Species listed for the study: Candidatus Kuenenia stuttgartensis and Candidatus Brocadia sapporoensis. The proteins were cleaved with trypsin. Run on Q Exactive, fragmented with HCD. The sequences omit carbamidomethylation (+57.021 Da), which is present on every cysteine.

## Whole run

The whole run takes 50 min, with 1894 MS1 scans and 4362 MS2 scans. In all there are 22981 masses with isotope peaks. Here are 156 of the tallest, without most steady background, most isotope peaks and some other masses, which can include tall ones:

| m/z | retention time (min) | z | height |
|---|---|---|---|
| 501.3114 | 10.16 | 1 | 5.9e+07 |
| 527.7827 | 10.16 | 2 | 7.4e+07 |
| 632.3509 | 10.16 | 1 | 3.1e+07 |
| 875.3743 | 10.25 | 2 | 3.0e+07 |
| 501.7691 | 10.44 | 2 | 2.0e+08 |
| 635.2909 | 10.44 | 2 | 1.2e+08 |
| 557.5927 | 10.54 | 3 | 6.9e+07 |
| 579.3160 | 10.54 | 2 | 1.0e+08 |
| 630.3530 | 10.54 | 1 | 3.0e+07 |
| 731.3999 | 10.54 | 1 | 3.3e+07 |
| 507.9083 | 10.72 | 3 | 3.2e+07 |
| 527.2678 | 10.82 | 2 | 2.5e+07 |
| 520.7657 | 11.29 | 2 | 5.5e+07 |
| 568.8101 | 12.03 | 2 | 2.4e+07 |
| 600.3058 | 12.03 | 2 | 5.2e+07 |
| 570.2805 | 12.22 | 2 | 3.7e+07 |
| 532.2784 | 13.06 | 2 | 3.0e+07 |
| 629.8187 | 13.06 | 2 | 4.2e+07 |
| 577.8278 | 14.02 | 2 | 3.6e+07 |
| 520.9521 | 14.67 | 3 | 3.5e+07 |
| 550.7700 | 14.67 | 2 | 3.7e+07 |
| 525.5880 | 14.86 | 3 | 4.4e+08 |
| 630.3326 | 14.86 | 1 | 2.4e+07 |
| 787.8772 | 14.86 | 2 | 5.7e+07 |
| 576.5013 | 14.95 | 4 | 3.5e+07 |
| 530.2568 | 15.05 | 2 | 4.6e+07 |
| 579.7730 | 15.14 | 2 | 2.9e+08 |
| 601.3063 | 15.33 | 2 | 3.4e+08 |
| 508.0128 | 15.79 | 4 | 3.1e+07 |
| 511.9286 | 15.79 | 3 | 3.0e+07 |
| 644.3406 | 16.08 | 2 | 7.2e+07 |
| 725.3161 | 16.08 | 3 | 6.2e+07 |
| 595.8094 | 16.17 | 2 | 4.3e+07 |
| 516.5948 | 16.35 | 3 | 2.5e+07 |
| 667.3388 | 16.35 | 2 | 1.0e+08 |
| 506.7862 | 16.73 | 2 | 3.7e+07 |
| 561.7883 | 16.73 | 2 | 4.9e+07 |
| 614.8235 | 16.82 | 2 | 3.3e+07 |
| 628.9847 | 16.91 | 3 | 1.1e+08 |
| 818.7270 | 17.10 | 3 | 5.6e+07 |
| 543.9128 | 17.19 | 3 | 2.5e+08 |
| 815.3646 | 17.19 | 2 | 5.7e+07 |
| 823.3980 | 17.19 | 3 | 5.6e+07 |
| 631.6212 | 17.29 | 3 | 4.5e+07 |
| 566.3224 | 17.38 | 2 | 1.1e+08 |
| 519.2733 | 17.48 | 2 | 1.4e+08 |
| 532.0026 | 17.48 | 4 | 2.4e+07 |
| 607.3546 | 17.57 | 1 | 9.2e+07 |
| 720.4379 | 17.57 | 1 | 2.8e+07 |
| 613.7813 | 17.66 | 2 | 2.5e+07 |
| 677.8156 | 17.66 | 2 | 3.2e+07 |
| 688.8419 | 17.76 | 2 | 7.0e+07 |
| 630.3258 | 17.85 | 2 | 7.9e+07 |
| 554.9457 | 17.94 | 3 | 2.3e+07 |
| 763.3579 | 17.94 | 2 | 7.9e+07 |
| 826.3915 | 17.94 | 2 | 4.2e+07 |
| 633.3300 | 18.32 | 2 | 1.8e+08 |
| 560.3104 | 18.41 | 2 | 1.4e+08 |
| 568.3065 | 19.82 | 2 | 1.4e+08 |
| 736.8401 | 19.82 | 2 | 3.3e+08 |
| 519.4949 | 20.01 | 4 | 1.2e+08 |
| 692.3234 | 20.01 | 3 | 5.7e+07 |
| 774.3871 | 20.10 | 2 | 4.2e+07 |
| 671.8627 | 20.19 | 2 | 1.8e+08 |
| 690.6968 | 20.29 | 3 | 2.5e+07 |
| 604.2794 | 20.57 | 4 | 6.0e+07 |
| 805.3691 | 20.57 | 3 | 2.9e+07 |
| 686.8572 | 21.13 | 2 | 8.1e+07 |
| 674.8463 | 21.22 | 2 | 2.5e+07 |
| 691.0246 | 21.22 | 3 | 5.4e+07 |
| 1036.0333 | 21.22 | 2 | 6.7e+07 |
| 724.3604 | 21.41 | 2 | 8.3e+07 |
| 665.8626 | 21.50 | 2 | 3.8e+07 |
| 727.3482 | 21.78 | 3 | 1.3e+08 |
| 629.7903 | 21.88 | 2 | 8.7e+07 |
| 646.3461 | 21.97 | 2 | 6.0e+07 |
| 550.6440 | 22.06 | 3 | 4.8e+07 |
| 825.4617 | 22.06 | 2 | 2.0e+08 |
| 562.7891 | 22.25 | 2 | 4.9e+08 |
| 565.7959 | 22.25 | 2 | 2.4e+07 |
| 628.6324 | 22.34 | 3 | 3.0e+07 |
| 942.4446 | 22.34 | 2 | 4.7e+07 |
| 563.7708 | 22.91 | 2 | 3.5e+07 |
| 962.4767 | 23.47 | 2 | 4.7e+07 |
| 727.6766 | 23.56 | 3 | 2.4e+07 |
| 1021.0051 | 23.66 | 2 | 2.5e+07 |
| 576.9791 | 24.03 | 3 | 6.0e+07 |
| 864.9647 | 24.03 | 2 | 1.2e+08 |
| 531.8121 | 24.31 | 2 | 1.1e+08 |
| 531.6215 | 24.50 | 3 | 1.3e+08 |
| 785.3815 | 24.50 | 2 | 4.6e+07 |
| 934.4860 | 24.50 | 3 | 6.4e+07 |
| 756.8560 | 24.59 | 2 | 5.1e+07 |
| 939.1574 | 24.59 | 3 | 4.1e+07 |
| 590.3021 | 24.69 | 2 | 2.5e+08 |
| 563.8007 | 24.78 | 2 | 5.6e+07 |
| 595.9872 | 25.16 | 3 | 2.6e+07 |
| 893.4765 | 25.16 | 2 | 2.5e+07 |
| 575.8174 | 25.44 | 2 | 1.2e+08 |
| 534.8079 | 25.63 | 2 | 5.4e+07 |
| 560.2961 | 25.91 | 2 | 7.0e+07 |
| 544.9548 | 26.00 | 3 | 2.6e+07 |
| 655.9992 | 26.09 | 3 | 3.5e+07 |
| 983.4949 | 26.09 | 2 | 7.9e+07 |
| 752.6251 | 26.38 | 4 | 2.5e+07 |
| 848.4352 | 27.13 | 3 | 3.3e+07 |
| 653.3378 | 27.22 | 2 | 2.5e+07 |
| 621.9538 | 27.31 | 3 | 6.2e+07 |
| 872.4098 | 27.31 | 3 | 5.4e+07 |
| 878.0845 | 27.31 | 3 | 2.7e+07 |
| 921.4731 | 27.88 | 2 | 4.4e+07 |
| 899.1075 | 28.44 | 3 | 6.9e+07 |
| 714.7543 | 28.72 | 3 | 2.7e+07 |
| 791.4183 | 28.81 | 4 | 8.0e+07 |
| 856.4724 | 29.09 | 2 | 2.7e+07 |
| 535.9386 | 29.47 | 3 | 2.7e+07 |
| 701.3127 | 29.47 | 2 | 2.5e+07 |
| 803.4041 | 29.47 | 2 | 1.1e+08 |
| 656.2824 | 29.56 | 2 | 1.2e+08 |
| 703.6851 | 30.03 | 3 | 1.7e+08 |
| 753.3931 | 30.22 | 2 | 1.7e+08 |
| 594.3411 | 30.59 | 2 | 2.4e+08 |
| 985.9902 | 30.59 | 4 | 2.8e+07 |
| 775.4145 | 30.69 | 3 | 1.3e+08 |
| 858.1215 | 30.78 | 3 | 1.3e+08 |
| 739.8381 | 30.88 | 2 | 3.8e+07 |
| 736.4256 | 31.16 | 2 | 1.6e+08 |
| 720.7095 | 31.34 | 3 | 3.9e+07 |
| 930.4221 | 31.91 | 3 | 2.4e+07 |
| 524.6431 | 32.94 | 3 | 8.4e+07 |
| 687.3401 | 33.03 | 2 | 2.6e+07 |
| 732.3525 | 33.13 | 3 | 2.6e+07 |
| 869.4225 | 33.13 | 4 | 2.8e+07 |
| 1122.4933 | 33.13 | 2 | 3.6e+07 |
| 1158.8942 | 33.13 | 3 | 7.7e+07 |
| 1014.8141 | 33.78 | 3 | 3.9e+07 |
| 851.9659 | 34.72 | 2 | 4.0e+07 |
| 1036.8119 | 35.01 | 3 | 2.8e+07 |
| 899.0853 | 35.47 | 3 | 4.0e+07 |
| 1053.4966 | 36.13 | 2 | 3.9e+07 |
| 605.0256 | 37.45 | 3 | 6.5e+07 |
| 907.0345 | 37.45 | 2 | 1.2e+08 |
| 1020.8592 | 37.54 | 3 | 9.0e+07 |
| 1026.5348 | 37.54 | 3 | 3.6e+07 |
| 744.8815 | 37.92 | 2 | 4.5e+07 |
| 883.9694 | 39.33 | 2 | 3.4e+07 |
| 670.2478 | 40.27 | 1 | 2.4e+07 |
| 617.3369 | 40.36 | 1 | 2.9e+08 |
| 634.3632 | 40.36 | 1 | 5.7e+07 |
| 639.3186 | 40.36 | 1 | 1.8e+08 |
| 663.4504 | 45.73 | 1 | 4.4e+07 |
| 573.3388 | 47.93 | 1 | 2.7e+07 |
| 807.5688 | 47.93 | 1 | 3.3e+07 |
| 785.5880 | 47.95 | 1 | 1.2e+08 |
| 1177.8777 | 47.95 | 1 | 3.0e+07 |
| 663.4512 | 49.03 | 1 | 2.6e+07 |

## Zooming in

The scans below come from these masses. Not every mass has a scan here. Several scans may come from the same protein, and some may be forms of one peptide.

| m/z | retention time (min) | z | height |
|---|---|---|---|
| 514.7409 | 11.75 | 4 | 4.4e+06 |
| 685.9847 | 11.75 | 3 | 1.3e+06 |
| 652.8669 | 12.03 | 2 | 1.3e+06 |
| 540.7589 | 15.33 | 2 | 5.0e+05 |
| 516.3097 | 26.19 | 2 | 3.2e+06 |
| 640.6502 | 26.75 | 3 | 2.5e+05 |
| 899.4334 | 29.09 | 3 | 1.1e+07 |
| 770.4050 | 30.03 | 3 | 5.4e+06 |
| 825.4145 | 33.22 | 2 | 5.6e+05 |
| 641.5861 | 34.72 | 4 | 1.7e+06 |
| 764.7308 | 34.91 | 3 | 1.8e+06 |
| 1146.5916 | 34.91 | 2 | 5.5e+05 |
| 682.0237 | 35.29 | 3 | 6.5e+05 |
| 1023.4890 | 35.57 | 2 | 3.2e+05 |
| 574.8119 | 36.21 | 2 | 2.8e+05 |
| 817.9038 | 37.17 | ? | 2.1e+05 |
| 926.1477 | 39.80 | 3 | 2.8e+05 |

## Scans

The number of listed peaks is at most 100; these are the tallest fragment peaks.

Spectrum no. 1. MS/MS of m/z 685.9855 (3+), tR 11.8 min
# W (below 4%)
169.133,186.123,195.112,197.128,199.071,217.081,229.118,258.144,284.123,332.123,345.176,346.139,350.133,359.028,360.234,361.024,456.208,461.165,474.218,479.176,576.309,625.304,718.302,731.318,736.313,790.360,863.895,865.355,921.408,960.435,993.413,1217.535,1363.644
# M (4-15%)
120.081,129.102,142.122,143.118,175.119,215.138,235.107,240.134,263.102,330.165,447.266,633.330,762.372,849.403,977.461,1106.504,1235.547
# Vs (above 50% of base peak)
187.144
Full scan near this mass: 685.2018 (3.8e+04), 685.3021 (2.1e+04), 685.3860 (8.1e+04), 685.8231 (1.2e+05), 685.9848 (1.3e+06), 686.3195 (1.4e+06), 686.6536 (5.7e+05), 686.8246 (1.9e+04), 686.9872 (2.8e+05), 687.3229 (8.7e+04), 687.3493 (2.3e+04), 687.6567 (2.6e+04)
First choice: TIDFSEKEEQSEGESGKR
Posterior probability: 99%
Could also be: none
Annotation: 175.119 (y1); 360.234 (y3); 447.266 (y4); 576.309 (y5); 633.330 (y6); 762.372 (y7); 849.403 (y8); 977.461 (y9); 1106.504 (y10); 1235.547 (y11); 1363.644 (y12); 790.360 (y14(2+)); 863.895 (y15(2+)); 921.408 (y16(2+)); 215.138 (b2); 330.165 (b3); 960.435 (y9-NH3); 1217.535 (y11-H2O); 197.128 (b2-H2O); 187.144 (a2); 186.123 (int(GK)); 199.071 (int(SE-H2O)); 217.081 (int(SE)); 229.118 (int(ID)); 235.107 (int(FS)); 240.134 (int(EK-H2O)); 258.144 (int(EK)); 263.102 (int(DF)); 332.123 (int(DFS-H2O)); 345.176 (int(SEK)); 350.133 (int(DFS)); 474.218 (int(SEKE)); 479.176 (int(DFSE)); 120.081 (immonium F)

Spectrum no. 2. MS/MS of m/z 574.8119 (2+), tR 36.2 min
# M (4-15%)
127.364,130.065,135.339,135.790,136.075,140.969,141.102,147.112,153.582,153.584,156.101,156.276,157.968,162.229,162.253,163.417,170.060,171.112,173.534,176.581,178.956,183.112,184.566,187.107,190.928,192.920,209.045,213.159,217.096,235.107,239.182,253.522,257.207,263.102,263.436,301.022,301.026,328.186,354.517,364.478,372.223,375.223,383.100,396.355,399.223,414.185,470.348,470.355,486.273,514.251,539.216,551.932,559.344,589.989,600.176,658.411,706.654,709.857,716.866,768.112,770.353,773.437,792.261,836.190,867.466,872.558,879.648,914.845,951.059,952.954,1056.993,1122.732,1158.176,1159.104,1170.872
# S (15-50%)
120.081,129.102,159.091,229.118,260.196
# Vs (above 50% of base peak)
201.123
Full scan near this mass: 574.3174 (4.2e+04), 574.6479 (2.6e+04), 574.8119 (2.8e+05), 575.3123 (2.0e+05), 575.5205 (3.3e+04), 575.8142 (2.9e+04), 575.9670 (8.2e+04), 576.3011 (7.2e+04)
First choice: DLFDVIADIK
Posterior probability: 99%
Could also be: none
Annotation: 147.112 (y1); 260.196 (y2); 375.223 (y3); 559.344 (y5); 658.411 (y6); 773.437 (y7); 229.118 (b2); 129.102 (y1-H2O); 201.123 (a2); 328.186 (int(DVI)); 399.223 (int(DVIA)); 120.081 (immonium F)

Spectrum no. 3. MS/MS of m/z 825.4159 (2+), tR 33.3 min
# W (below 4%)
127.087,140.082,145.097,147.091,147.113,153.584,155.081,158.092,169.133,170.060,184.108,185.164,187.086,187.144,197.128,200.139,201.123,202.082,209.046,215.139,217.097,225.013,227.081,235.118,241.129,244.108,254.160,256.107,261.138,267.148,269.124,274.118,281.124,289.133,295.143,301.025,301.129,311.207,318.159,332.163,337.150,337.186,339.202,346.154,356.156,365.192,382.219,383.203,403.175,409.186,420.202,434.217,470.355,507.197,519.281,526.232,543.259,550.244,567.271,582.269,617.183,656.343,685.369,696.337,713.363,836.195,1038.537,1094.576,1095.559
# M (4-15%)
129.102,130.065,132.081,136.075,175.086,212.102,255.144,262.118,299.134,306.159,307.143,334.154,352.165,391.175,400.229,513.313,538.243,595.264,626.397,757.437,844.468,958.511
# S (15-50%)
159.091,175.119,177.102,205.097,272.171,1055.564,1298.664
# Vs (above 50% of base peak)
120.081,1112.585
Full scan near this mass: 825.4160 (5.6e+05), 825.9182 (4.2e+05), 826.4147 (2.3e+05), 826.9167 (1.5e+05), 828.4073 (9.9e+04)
First choice: GFFWGPNSMLLQPR
Posterior probability: 99%
Could also be: none
Annotation: 175.119 (y1); 272.171 (y2); 400.229 (y3); 513.313 (y4); 626.397 (y5); 757.437 (y6); 844.468 (y7); 958.511 (y8); 1055.564 (y9); 1112.585 (y10); 1298.664 (y11); 205.097 (b2); 352.165 (b3); 538.243 (b4); 595.264 (b5); 158.092 (y1-NH3); 254.160 (y2-H2O); 255.144 (y2-NH3); 382.219 (y3-H2O); 383.203 (y3-NH3); 1038.537 (y9-NH3); 519.281 (y9-H2O(2+)); 1094.576 (y10-H2O); 1095.559 (y10-NH3); 187.086 (b2-H2O); 334.154 (b3-H2O); 177.102 (a2); 567.271 (a5); 127.087 (int(GP-CO)); 155.081 (int(GP)); 184.108 (int(PN-CO)); 202.082 (int(NS)); 212.102 (int(PN)); 244.108 (int(WG)); 267.148 (int(FF-CO)); 269.124 (int(GPN)); 281.124 (int(PNS-H2O)); 295.143 (int(FF)); 299.134 (int(PNS)); 332.163 (int(SML)); 339.202 (int(LQP)); 356.156 (int(GPNS)); 391.175 (int(FWG)); 543.259 (int(PNSML)); 656.343 (int(PNSMLL)); 120.081 (immonium F); 159.091 (immonium W)

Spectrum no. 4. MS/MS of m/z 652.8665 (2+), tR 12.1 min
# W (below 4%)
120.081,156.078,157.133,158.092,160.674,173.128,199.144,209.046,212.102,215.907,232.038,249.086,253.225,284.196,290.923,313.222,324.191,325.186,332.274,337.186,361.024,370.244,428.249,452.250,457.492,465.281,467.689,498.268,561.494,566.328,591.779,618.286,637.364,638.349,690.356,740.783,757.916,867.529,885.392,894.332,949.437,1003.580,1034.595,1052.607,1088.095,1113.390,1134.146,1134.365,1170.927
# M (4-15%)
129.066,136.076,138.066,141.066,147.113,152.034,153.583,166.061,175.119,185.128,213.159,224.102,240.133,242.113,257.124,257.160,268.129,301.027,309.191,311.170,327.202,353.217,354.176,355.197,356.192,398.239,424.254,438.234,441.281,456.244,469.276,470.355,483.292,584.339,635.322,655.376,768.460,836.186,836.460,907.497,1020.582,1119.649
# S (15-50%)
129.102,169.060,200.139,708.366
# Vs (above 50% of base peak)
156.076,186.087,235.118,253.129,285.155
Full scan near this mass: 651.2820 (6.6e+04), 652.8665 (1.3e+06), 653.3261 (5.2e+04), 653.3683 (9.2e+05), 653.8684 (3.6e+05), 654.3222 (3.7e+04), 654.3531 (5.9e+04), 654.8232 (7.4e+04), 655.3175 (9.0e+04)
First choice: unassigned

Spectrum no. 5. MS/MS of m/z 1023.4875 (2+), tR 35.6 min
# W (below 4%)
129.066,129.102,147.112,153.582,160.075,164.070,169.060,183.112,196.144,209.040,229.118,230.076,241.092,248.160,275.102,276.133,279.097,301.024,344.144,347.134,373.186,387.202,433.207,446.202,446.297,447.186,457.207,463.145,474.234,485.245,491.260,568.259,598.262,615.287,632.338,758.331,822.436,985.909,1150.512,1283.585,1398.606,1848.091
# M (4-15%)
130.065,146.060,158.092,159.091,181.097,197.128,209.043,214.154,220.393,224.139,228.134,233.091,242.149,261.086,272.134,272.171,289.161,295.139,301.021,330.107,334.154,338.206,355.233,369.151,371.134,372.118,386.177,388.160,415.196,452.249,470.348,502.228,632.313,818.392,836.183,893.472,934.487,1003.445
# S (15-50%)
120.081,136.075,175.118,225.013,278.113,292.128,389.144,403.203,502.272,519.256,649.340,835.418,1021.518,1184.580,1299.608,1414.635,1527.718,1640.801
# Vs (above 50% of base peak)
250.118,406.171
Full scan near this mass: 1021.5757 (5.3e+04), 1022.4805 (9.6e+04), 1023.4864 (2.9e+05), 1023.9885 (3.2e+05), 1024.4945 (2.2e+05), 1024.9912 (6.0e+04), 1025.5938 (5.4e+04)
First choice: NYQLLDDYSVWFVNNR
Posterior probability: 99%
Could also be: none
Annotation: 175.118 (y1); 289.161 (y2); 403.203 (y3); 502.272 (y4); 649.340 (y5); 835.418 (y6); 934.487 (y7); 1021.518 (y8); 1184.580 (y9); 1299.608 (y10); 1414.635 (y11); 1527.718 (y12); 1640.801 (y13); 278.113 (b2); 406.171 (b3); 519.256 (b4); 632.338 (b5); 158.092 (y1-NH3); 272.134 (y2-NH3); 386.177 (y3-NH3); 485.245 (y4-NH3); 632.313 (y5-NH3); 818.392 (y6-NH3); 261.086 (b2-NH3); 388.160 (b3-H2O); 389.144 (b3-NH3); 502.228 (b4-NH3); 250.118 (a2); 491.260 (a4); 214.154 (int(QL-CO)); 229.118 (int(LD)); 242.149 (int(QL)); 279.097 (int(DY)); 292.128 (int(YQ)); 334.154 (int(WF)); 344.144 (int(LDD)); 355.233 (int(QLL)); 373.186 (int(SVW)); 120.081 (immonium F); 136.075 (immonium Y); 159.091 (immonium W)

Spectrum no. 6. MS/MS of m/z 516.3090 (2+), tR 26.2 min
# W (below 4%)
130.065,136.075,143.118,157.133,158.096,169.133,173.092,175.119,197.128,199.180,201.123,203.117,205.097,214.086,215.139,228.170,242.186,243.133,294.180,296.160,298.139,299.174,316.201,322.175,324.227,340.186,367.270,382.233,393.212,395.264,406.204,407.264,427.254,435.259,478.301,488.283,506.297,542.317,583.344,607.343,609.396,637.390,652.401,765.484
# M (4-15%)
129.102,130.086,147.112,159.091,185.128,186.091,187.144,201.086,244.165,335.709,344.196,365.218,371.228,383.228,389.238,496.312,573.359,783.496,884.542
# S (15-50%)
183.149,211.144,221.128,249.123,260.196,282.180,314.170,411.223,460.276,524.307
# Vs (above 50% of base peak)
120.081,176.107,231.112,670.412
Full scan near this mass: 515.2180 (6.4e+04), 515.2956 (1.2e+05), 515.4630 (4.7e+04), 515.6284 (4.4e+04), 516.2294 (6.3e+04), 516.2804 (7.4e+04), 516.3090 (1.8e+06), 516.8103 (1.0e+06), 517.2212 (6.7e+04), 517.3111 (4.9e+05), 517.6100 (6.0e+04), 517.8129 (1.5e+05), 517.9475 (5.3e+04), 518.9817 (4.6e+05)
First choice: FTLPLAELK
Posterior probability: 99%
Could also be: none
Annotation: 147.112 (y1); 260.196 (y2); 389.238 (y3); 460.276 (y4); 573.359 (y5); 670.412 (y6); 335.709 (y6(2+)); 783.496 (y7); 884.542 (y8); 249.123 (b2); 129.102 (y1-H2O); 130.086 (y1-NH3); 242.186 (y2-H2O); 371.228 (y3-H2O); 652.401 (y6-H2O); 765.484 (y7-H2O); 231.112 (b2-H2O); 344.196 (b3-H2O); 221.128 (a2); 157.133 (int(LA-CO)); 173.092 (int(AE-CO)); 183.149 (int(LP-CO)); 185.128 (int(LA)); 187.144 (int(TL-CO)); 197.128 (int(TL-H2O)); 201.086 (int(AE)); 211.144 (int(LP)); 215.139 (int(TL)); 243.133 (int(EL)); 282.180 (int(PLA)); 296.160 (int(LAE-H2O)); 314.170 (int(LAE)); 324.227 (int(LPL)); 395.264 (int(LPLA)); 411.223 (int(PLAE)); 427.254 (int(LAEL)); 524.307 (int(PLAEL)); 120.081 (immonium F)

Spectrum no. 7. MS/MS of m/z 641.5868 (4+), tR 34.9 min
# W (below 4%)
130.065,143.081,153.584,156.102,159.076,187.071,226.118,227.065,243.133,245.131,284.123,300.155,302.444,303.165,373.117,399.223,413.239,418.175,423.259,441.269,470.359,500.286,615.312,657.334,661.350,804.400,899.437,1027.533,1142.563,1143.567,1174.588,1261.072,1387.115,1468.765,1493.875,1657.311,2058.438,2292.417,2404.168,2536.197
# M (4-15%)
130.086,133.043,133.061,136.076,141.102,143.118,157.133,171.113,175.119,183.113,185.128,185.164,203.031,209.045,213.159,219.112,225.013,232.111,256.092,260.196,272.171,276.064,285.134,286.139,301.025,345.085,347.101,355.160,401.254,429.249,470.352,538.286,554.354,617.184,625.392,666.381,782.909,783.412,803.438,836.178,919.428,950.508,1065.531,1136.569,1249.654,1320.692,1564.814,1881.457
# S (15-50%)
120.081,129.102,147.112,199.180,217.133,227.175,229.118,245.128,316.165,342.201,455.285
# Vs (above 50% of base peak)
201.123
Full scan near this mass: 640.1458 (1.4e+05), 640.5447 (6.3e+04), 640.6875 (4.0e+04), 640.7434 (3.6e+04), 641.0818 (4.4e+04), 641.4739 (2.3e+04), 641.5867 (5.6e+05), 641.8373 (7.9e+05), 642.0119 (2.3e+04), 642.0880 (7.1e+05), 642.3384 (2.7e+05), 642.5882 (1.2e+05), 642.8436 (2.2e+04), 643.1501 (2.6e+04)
First choice: DILLVADCVPFALADFHKDYLK
Posterior probability: 99%
Could also be: none
Annotation: 147.112 (y1); 260.196 (y2); 423.259 (y3); 538.286 (y4); 666.381 (y5); 803.438 (y6); 950.508 (y7); 1065.531 (y8); 1136.569 (y9); 1249.654 (y10); 1320.692 (y11); 1564.814 (y13); 782.909 (y13(2+)); 229.118 (b2); 342.201 (b3); 455.285 (b4); 554.354 (b5); 625.392 (b6); 129.102 (y1-H2O); 130.086 (y1-NH3); 1143.567 (b20-H2O(2+)); 201.123 (a2); 143.118 (int(VA-CO)); 157.133 (int(AL-CO)); 159.076 (int(AD-CO)); 171.113 (int(VA)); 185.128 (int(AL)); 185.164 (int(LV-CO)); 187.071 (int(AD)); 199.180 (int(IL-CO)); 213.159 (int(LV)); 217.133 (int(PF-CO)); 219.112 (int(FA)); 227.175 (int(IL)); 245.128 (int(PF)); 276.064 (int(DC)); 285.134 (int(FH)); 286.139 (int(VAD)); 300.155 (int(LAD)); 316.165 (int(PFA)); 347.101 (int(ADC)); 399.223 (int(LVAD)); 429.249 (int(PFAL)); 500.286 (int(PFALA)); 615.312 (int(PFALAD)); 120.081 (immonium F); 133.043 (immonium C(cam)); 136.076 (immonium Y); 783.412 (y13(2+) M+1)

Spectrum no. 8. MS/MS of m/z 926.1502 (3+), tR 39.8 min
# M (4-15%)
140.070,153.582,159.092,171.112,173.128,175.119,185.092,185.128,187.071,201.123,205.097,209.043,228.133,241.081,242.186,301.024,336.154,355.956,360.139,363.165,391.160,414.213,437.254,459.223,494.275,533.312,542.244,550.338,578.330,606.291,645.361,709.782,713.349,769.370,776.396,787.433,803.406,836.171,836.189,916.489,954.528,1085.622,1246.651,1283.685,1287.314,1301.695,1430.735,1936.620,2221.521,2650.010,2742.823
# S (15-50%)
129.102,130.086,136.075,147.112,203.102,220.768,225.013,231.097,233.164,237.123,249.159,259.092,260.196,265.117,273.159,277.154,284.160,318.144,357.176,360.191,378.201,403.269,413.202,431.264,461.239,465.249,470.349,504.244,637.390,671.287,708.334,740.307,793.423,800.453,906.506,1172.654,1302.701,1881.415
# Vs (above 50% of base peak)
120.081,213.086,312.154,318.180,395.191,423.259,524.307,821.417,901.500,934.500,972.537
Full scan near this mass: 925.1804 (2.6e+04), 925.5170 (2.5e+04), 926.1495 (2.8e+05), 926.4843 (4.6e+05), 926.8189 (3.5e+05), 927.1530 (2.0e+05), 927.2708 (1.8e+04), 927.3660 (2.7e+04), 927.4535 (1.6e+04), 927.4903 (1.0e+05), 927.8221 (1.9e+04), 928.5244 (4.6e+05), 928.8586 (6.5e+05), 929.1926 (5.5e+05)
First choice: IGFIFGGEIPDVTEESLATYLTYLK
Posterior probability: 99%
Could also be: none
Annotation: 147.112 (y1); 260.196 (y2); 423.259 (y3); 524.307 (y4); 637.390 (y5); 800.453 (y6); 901.500 (y7); 972.537 (y8); 1085.622 (y9); 1172.654 (y10); 1301.695 (y11); 1430.735 (y12); 171.112 (b2); 318.180 (b3); 431.264 (b4); 578.330 (b5); 821.417 (b8); 934.500 (b9); 129.102 (y1-H2O); 130.086 (y1-NH3); 242.186 (y2-H2O); 954.528 (y8-H2O); 1283.685 (y11-H2O); 803.406 (b8-H2O); 916.489 (b9-H2O); 403.269 (a4); 550.338 (a5); 793.423 (a8); 906.506 (a9); 173.128 (int(VT-CO)); 185.092 (int(PD-CO)); 185.128 (int(LA)); 187.071 (int(GE)); 201.123 (int(VT)); 203.102 (int(TE-CO)); 205.097 (int(GF)); 213.086 (int(PD)); 231.097 (int(TE)); 237.123 (int(TY-CO)); 241.081 (int(EE-H2O)); 249.159 (int(YL-CO)); 259.092 (int(EE)); 265.117 (int(TY)); 277.154 (int(YL)); 312.154 (int(PDV)); 318.144 (int(ATY-H2O)); 336.154 (int(ATY)); 357.176 (int(GGEI)); 360.139 (int(TEE)); 360.191 (int(TYL-H2O)); 378.201 (int(TYL)); 391.160 (int(FGGE)); 413.202 (int(PDVT)); 465.249 (int(GFIF)); 542.244 (int(PDVTE)); 671.287 (int(PDVTEE)); 120.081 (immonium F); 136.075 (immonium Y); 1302.701 (y11 M+1)

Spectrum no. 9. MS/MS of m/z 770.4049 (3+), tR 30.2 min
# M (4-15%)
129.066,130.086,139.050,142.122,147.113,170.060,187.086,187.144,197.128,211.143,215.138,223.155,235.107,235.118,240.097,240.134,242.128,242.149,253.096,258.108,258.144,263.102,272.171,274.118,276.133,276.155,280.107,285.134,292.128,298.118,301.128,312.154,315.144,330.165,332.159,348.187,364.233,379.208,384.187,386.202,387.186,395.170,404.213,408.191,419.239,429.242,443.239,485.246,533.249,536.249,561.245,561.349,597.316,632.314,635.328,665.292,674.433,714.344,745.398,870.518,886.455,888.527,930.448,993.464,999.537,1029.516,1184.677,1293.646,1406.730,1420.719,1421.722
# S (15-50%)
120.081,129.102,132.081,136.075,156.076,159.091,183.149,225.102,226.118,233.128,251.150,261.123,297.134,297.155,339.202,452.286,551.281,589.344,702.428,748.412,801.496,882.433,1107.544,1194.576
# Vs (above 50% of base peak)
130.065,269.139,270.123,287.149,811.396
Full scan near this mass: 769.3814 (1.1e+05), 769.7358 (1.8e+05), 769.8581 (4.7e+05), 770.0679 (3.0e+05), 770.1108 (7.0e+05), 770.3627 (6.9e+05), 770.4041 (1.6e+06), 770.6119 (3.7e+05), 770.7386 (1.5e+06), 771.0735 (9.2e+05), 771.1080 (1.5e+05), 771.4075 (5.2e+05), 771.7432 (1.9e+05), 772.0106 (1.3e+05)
First choice: QWPIQLHLVSPQAPYFQEK
Posterior probability: 99%
Could also be: none
Annotation: 147.113 (y1); 276.155 (y2); 404.213 (y3); 551.281 (y4); 714.344 (y5); 811.396 (y6); 882.433 (y7); 1107.544 (y9); 1194.576 (y10); 1293.646 (y11); 1406.730 (y12); 315.144 (b2); 129.102 (y1-H2O); 130.086 (y1-NH3); 258.144 (y2-H2O); 386.202 (y3-H2O); 387.186 (y3-NH3); 993.464 (y8-NH3); 297.134 (b2-H2O); 298.118 (b2-NH3); 395.170 (b3-NH3); 635.328 (b5-H2O); 748.412 (b6-H2O); 886.455 (b7-NH3); 443.239 (b7-H2O(2+)); 999.537 (b8-NH3); 287.149 (a2); 297.155 (int(PQA)); 332.159 (int(APY)); 339.202 (int(PIQ)); 364.233 (int(LHL)); 379.208 (int(QLH)); 384.187 (int(SPQA)); 408.191 (int(PYF)); 452.286 (int(PIQL)); 536.249 (int(PYFQ)); 589.344 (int(PIQLH)); 665.292 (int(PYFQE)); 702.428 (int(PIQLHL)); 120.081 (immonium F); 136.075 (immonium Y); 159.091 (immonium W)

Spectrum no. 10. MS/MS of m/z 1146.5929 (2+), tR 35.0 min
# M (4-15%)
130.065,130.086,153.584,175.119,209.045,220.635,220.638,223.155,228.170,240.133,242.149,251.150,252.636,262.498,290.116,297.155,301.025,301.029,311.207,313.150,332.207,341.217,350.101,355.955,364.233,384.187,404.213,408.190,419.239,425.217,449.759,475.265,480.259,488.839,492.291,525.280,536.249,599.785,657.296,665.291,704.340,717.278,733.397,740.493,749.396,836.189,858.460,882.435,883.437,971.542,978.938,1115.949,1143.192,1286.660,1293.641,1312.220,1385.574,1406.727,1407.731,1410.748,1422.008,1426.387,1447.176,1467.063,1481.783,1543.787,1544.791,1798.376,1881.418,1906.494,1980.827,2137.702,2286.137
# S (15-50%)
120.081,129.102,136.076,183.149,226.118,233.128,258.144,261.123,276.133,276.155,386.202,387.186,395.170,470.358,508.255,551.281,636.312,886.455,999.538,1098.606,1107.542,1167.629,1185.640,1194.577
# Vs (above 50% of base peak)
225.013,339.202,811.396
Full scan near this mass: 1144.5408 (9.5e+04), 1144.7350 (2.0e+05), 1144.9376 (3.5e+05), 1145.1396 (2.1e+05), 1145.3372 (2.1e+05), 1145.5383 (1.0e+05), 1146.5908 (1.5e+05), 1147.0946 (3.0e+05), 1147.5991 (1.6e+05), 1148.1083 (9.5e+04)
Against scan 9, the neutral mass is about 17.02 Da lighter. The peaks in common include scan 9's y3, y4, y6, y7, y9, y10, y11 and y12.
First choice: [-17.0265]-QWPIQLHLVSPQAPYFQEK
Posterior probability: 99%
Could also be: none
Annotation: 276.155 (y2); 404.213 (y3); 551.281 (y4); 811.396 (y6); 882.435 (y7); 1107.542 (y9); 1194.577 (y10); 1293.641 (y11); 1406.727 (y12); 1543.787 (y13); 395.170 (b3); 508.255 (b4); 636.312 (b5); 749.396 (b6); 886.455 (b7); 999.538 (b8); 1098.606 (b9); 1185.640 (b10); 1410.748 (b12); 1481.783 (b13); 129.102 (y1-H2O); 130.086 (y1-NH3); 258.144 (y2-H2O); 386.202 (y3-H2O); 387.186 (y3-NH3); 1167.629 (b10-H2O); 480.259 (a4); 858.460 (a7); 971.542 (a8); 297.155 (int(PQA)); 313.150 (int(SPQ)); 339.202 (int(PIQ)); 364.233 (int(LHL)); 384.187 (int(SPQA)); 408.190 (int(PYF)); 492.291 (int(IQLH)); 525.280 (int(WPIQ)); 536.249 (int(PYFQ)); 665.291 (int(PYFQE)); 704.340 (int(PQAPYF)); 120.081 (immonium F); 136.076 (immonium Y); 883.437 (y7 M+1); 1407.731 (y12 M+1); 1544.791 (y13 M+1)

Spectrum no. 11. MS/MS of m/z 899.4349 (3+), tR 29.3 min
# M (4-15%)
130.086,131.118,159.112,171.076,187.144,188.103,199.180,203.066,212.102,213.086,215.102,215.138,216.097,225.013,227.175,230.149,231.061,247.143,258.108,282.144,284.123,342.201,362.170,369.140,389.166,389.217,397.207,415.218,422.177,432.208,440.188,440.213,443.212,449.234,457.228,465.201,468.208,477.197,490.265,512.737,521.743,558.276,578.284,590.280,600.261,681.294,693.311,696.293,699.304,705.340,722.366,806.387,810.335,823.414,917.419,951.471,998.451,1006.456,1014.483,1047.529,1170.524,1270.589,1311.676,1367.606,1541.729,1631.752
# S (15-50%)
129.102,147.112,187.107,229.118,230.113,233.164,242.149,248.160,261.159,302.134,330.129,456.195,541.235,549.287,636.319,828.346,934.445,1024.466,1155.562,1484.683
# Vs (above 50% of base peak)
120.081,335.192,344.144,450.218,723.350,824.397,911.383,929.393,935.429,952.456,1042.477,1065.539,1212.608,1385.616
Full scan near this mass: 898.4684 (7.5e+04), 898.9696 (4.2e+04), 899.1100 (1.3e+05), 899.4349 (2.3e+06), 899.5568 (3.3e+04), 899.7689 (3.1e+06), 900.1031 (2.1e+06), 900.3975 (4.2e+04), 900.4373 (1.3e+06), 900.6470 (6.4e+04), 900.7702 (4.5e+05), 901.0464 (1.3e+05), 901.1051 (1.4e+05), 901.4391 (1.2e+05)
First choice: NTSHTGTETLLDDVFIQTSSVNSTK via the M+1 peak
Posterior probability: 90%
Could also be: none
Annotation: 147.112 (y1); 248.160 (y2); 335.192 (y3); 449.234 (y4); 722.366 (y7); 823.414 (y8); 951.471 (y9); 216.097 (b2); 440.188 (b4); 541.235 (b5); 699.304 (b7); 828.346 (b8); 929.393 (b9); 465.201 (b9(2+)); 1042.477 (b10); 521.743 (b10(2+)); 1155.562 (b11); 578.284 (b11(2+)); 1270.589 (b12); 1385.616 (b13); 693.311 (b13(2+)); 1484.683 (b14); 1631.752 (b15); 129.102 (y1-H2O); 130.086 (y1-NH3); 230.149 (y2-H2O); 432.208 (y4-NH3); 705.340 (y7-NH3); 806.387 (y8-NH3); 934.445 (y9-NH3); 1047.529 (y10-NH3); 422.177 (b4-H2O); 681.294 (b7-H2O); 810.335 (b8-H2O); 911.383 (b9-H2O); 456.195 (b9-H2O(2+)); 1024.466 (b10-H2O); 512.737 (b10-H2O(2+)); 1367.606 (b13-H2O); 188.103 (a2); 1014.483 (a10); 159.112 (int(SV-CO)); 187.107 (int(SV)); 187.144 (int(TL-CO)); 199.180 (int(LL-CO)); 203.066 (int(DD-CO)); 212.102 (int(QT-H2O)); 215.102 (int(DV)); 215.138 (int(TL)); 227.175 (int(LL)); 229.118 (int(LD)); 230.113 (int(QT)); 231.061 (int(DD)); 233.164 (int(FI-CO)); 242.149 (int(IQ)); 247.143 (int(VF)); 261.159 (int(FI)); 330.129 (int(DDV)); 342.201 (int(LLD)); 344.144 (int(LDD)); 362.170 (int(DVF)); 389.166 (int(TGTE)); 389.217 (int(FIQ)); 443.212 (int(LDDV)); 457.228 (int(LLDD)); 477.197 (int(DDVF)); 490.265 (int(FIQT)); 120.081 (immonium F)

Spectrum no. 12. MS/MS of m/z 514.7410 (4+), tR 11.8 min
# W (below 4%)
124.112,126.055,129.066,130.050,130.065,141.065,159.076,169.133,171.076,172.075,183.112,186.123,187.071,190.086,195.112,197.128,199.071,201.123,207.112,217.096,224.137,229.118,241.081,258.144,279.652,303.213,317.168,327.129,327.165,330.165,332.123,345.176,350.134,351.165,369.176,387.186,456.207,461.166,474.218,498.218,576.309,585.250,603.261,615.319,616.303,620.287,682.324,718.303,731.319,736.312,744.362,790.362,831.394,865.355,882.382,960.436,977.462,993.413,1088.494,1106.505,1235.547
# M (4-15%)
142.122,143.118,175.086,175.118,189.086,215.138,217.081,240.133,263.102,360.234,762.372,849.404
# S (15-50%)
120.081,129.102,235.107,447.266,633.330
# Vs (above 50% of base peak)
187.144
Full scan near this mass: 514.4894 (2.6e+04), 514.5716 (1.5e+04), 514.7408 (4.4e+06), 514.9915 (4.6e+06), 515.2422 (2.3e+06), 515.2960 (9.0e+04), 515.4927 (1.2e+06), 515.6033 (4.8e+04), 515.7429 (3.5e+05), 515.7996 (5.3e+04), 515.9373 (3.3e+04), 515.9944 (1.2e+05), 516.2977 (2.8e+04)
Same neutral mass as scan 1, at another charge and at about the same time. Shared peaks include that scan's y5, y6, y7, y8, y9, y10, y11 and y14(2+).
First choice: TIDFSEKEEQSEGESGKR
Posterior probability: 99%
Could also be: none
Annotation: 175.118 (y1); 303.213 (y2); 360.234 (y3); 447.266 (y4); 224.137 (y4(2+)); 576.309 (y5); 633.330 (y6); 317.168 (y6(2+)); 762.372 (y7); 849.404 (y8); 977.462 (y9); 1106.505 (y10); 1235.547 (y11); 682.324 (y12(2+)); 790.362 (y14(2+)); 215.138 (b2); 330.165 (b3); 279.652 (y5-H2O(2+)); 615.319 (y6-H2O); 616.303 (y6-NH3); 744.362 (y7-H2O); 831.394 (y8-H2O); 960.436 (y9-NH3); 1088.494 (y10-H2O); 197.128 (b2-H2O); 187.144 (a2); 159.076 (int(EG-CO)); 186.123 (int(GK)); 187.071 (int(EG)); 189.086 (int(SE-CO)); 199.071 (int(SE-H2O)); 201.123 (int(ID-CO)); 207.112 (int(FS-CO)); 217.081 (int(SE)); 217.096 (int(FS-H2O)); 229.118 (int(ID)); 235.107 (int(FS)); 240.133 (int(EK-H2O)); 258.144 (int(EK)); 263.102 (int(DF)); 327.165 (int(SEK-H2O)); 332.123 (int(DFS-H2O)); 345.176 (int(SEK)); 350.134 (int(DFS)); 369.176 (int(EKE-H2O)); 387.186 (int(EKE)); 474.218 (int(SEKE)); 120.081 (immonium F)

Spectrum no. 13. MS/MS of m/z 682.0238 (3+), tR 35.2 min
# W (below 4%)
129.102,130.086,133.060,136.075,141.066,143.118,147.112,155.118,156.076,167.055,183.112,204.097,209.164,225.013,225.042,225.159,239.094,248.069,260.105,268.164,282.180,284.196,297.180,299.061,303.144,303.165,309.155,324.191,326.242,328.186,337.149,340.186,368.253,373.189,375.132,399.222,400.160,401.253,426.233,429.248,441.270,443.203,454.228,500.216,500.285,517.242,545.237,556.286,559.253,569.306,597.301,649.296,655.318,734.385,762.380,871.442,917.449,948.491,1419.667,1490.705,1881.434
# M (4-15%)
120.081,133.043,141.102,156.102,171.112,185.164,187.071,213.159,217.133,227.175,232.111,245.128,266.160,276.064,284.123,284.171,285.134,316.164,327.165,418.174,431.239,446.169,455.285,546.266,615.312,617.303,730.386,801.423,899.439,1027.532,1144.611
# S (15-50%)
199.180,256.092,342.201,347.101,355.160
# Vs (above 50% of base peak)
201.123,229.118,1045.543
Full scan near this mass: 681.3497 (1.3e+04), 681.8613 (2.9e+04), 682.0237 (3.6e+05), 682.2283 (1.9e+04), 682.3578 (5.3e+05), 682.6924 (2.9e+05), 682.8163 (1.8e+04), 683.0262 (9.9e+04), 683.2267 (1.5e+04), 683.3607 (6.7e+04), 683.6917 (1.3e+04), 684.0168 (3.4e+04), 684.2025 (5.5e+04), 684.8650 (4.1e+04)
Relative to scan 7, the neutral mass is about 519.27 Da lighter. The peaks in common include that scan's b2, b3, b4 and y1. Shifted by that mass: that scan's y6 to 284.171 (y2 here), y7 to 431.239 (y3 here), y8 to 546.266 (y4 here), y9 to 617.303 (y5 here), y10 to 730.386 (y6 here).
First choice: DILLVADCVPFALADFHK
Posterior probability: 99%
Could also be: none
Annotation: 147.112 (y1); 284.171 (y2); 431.239 (y3); 546.266 (y4); 617.303 (y5); 309.155 (y5(2+)); 730.386 (y6); 801.423 (y7); 948.491 (y8); 1045.543 (y9); 1144.611 (y10); 1419.667 (y12); 1490.705 (y13); 229.118 (b2); 342.201 (b3); 455.285 (b4); 129.102 (y1-H2O); 130.086 (y1-NH3); 266.160 (y2-H2O); 1027.532 (y9-H2O); 324.191 (b3-H2O); 201.123 (a2); 143.118 (int(VA-CO)); 171.112 (int(VA)); 185.164 (int(LV-CO)); 187.071 (int(AD)); 199.180 (int(IL-CO)); 213.159 (int(LV)); 217.133 (int(PF-CO)); 227.175 (int(IL)); 232.111 (int(CV-CO)); 245.128 (int(PF)); 248.069 (int(DC-CO)); 260.105 (int(CV)); 276.064 (int(DC)); 284.196 (int(LVA)); 285.134 (int(FH)); 316.164 (int(PFA)); 326.242 (int(LLV)); 347.101 (int(ADC)); 375.132 (int(DCV)); 399.222 (int(LVAD)); 400.160 (int(DFH)); 429.248 (int(PFAL)); 446.169 (int(VADC)); 500.285 (int(PFALA)); 615.312 (int(PFALAD)); 120.081 (immonium F); 133.043 (immonium C(cam))

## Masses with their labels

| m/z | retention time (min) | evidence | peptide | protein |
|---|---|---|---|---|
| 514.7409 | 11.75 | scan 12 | TIDFSEKEEQSEGESGKR | 4Fe-4S ferredoxin (Q1Q7P0) |
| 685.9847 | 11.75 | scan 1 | TIDFSEKEEQSEGESGKR | 4Fe-4S ferredoxin (Q1Q7P0) |
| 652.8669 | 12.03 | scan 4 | not assigned | - |
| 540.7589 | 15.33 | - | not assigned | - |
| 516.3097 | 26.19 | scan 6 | FTLPLAELK | Calcium binding protein (Q1Q2E2) |
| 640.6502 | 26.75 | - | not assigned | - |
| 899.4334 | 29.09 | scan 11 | NTSHTGTETLLDDVFIQTSSVNSTK via the M+1 peak | S-layer protein (A0A2C9CDZ7) |
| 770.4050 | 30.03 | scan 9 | QWPIQLHLVSPQAPYFQEK | 4Fe-4S ferredoxin (Q1Q7P0) |
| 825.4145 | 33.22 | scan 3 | GFFWGPNSMLLQPR | fdoI |
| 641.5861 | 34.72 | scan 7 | DILLVADCVPFALADFHKDYLK | 4Fe-4S ferredoxin (Q1Q7P0) |
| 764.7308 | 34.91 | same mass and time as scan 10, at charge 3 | [-17.0265]-QWPIQLHLVSPQAPYFQEK | 4Fe-4S ferredoxin (Q1Q7P0) |
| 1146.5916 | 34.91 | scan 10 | [-17.0265]-QWPIQLHLVSPQAPYFQEK | 4Fe-4S ferredoxin (Q1Q7P0) |
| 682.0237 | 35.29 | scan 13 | DILLVADCVPFALADFHK | 4Fe-4S ferredoxin (Q1Q7P0) |
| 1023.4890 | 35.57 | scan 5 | NYQLLDDYSVWFVNNR | Calcium binding protein (Q1Q2E2) |
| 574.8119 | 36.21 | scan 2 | DLFDVIADIK | fdoI |
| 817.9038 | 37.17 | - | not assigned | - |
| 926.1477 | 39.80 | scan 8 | IGFIFGGEIPDVTEESLATYLTYLK | Calcium binding protein (Q1Q2E2) |

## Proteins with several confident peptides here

- Scans 1, 7, 9, 10, 12 and 13: 4 peptides of 4Fe-4S ferredoxin (KsCSTR_40350, Q1Q7P0, Kuenenia stuttgartiensis). These scans cover residues 9-26 and 32-72 of its 153 residues.
- Scans 2 and 3: 2 peptides of Formate dehydrogenase, cytochrome b556 (FDO) subunit-like protein (fdoI, A0A2C9CK90, Kuenenia stuttgartiensis). These scans cover residues 89-112 of its 281 residues.
- Scans 5, 6 and 8: 3 peptides of Calcium binding protein (KsCSTR_19040, Q1Q2E2, Kuenenia stuttgartiensis). These scans cover residues 11-35, 108-116 and 124-139 of its 139 residues.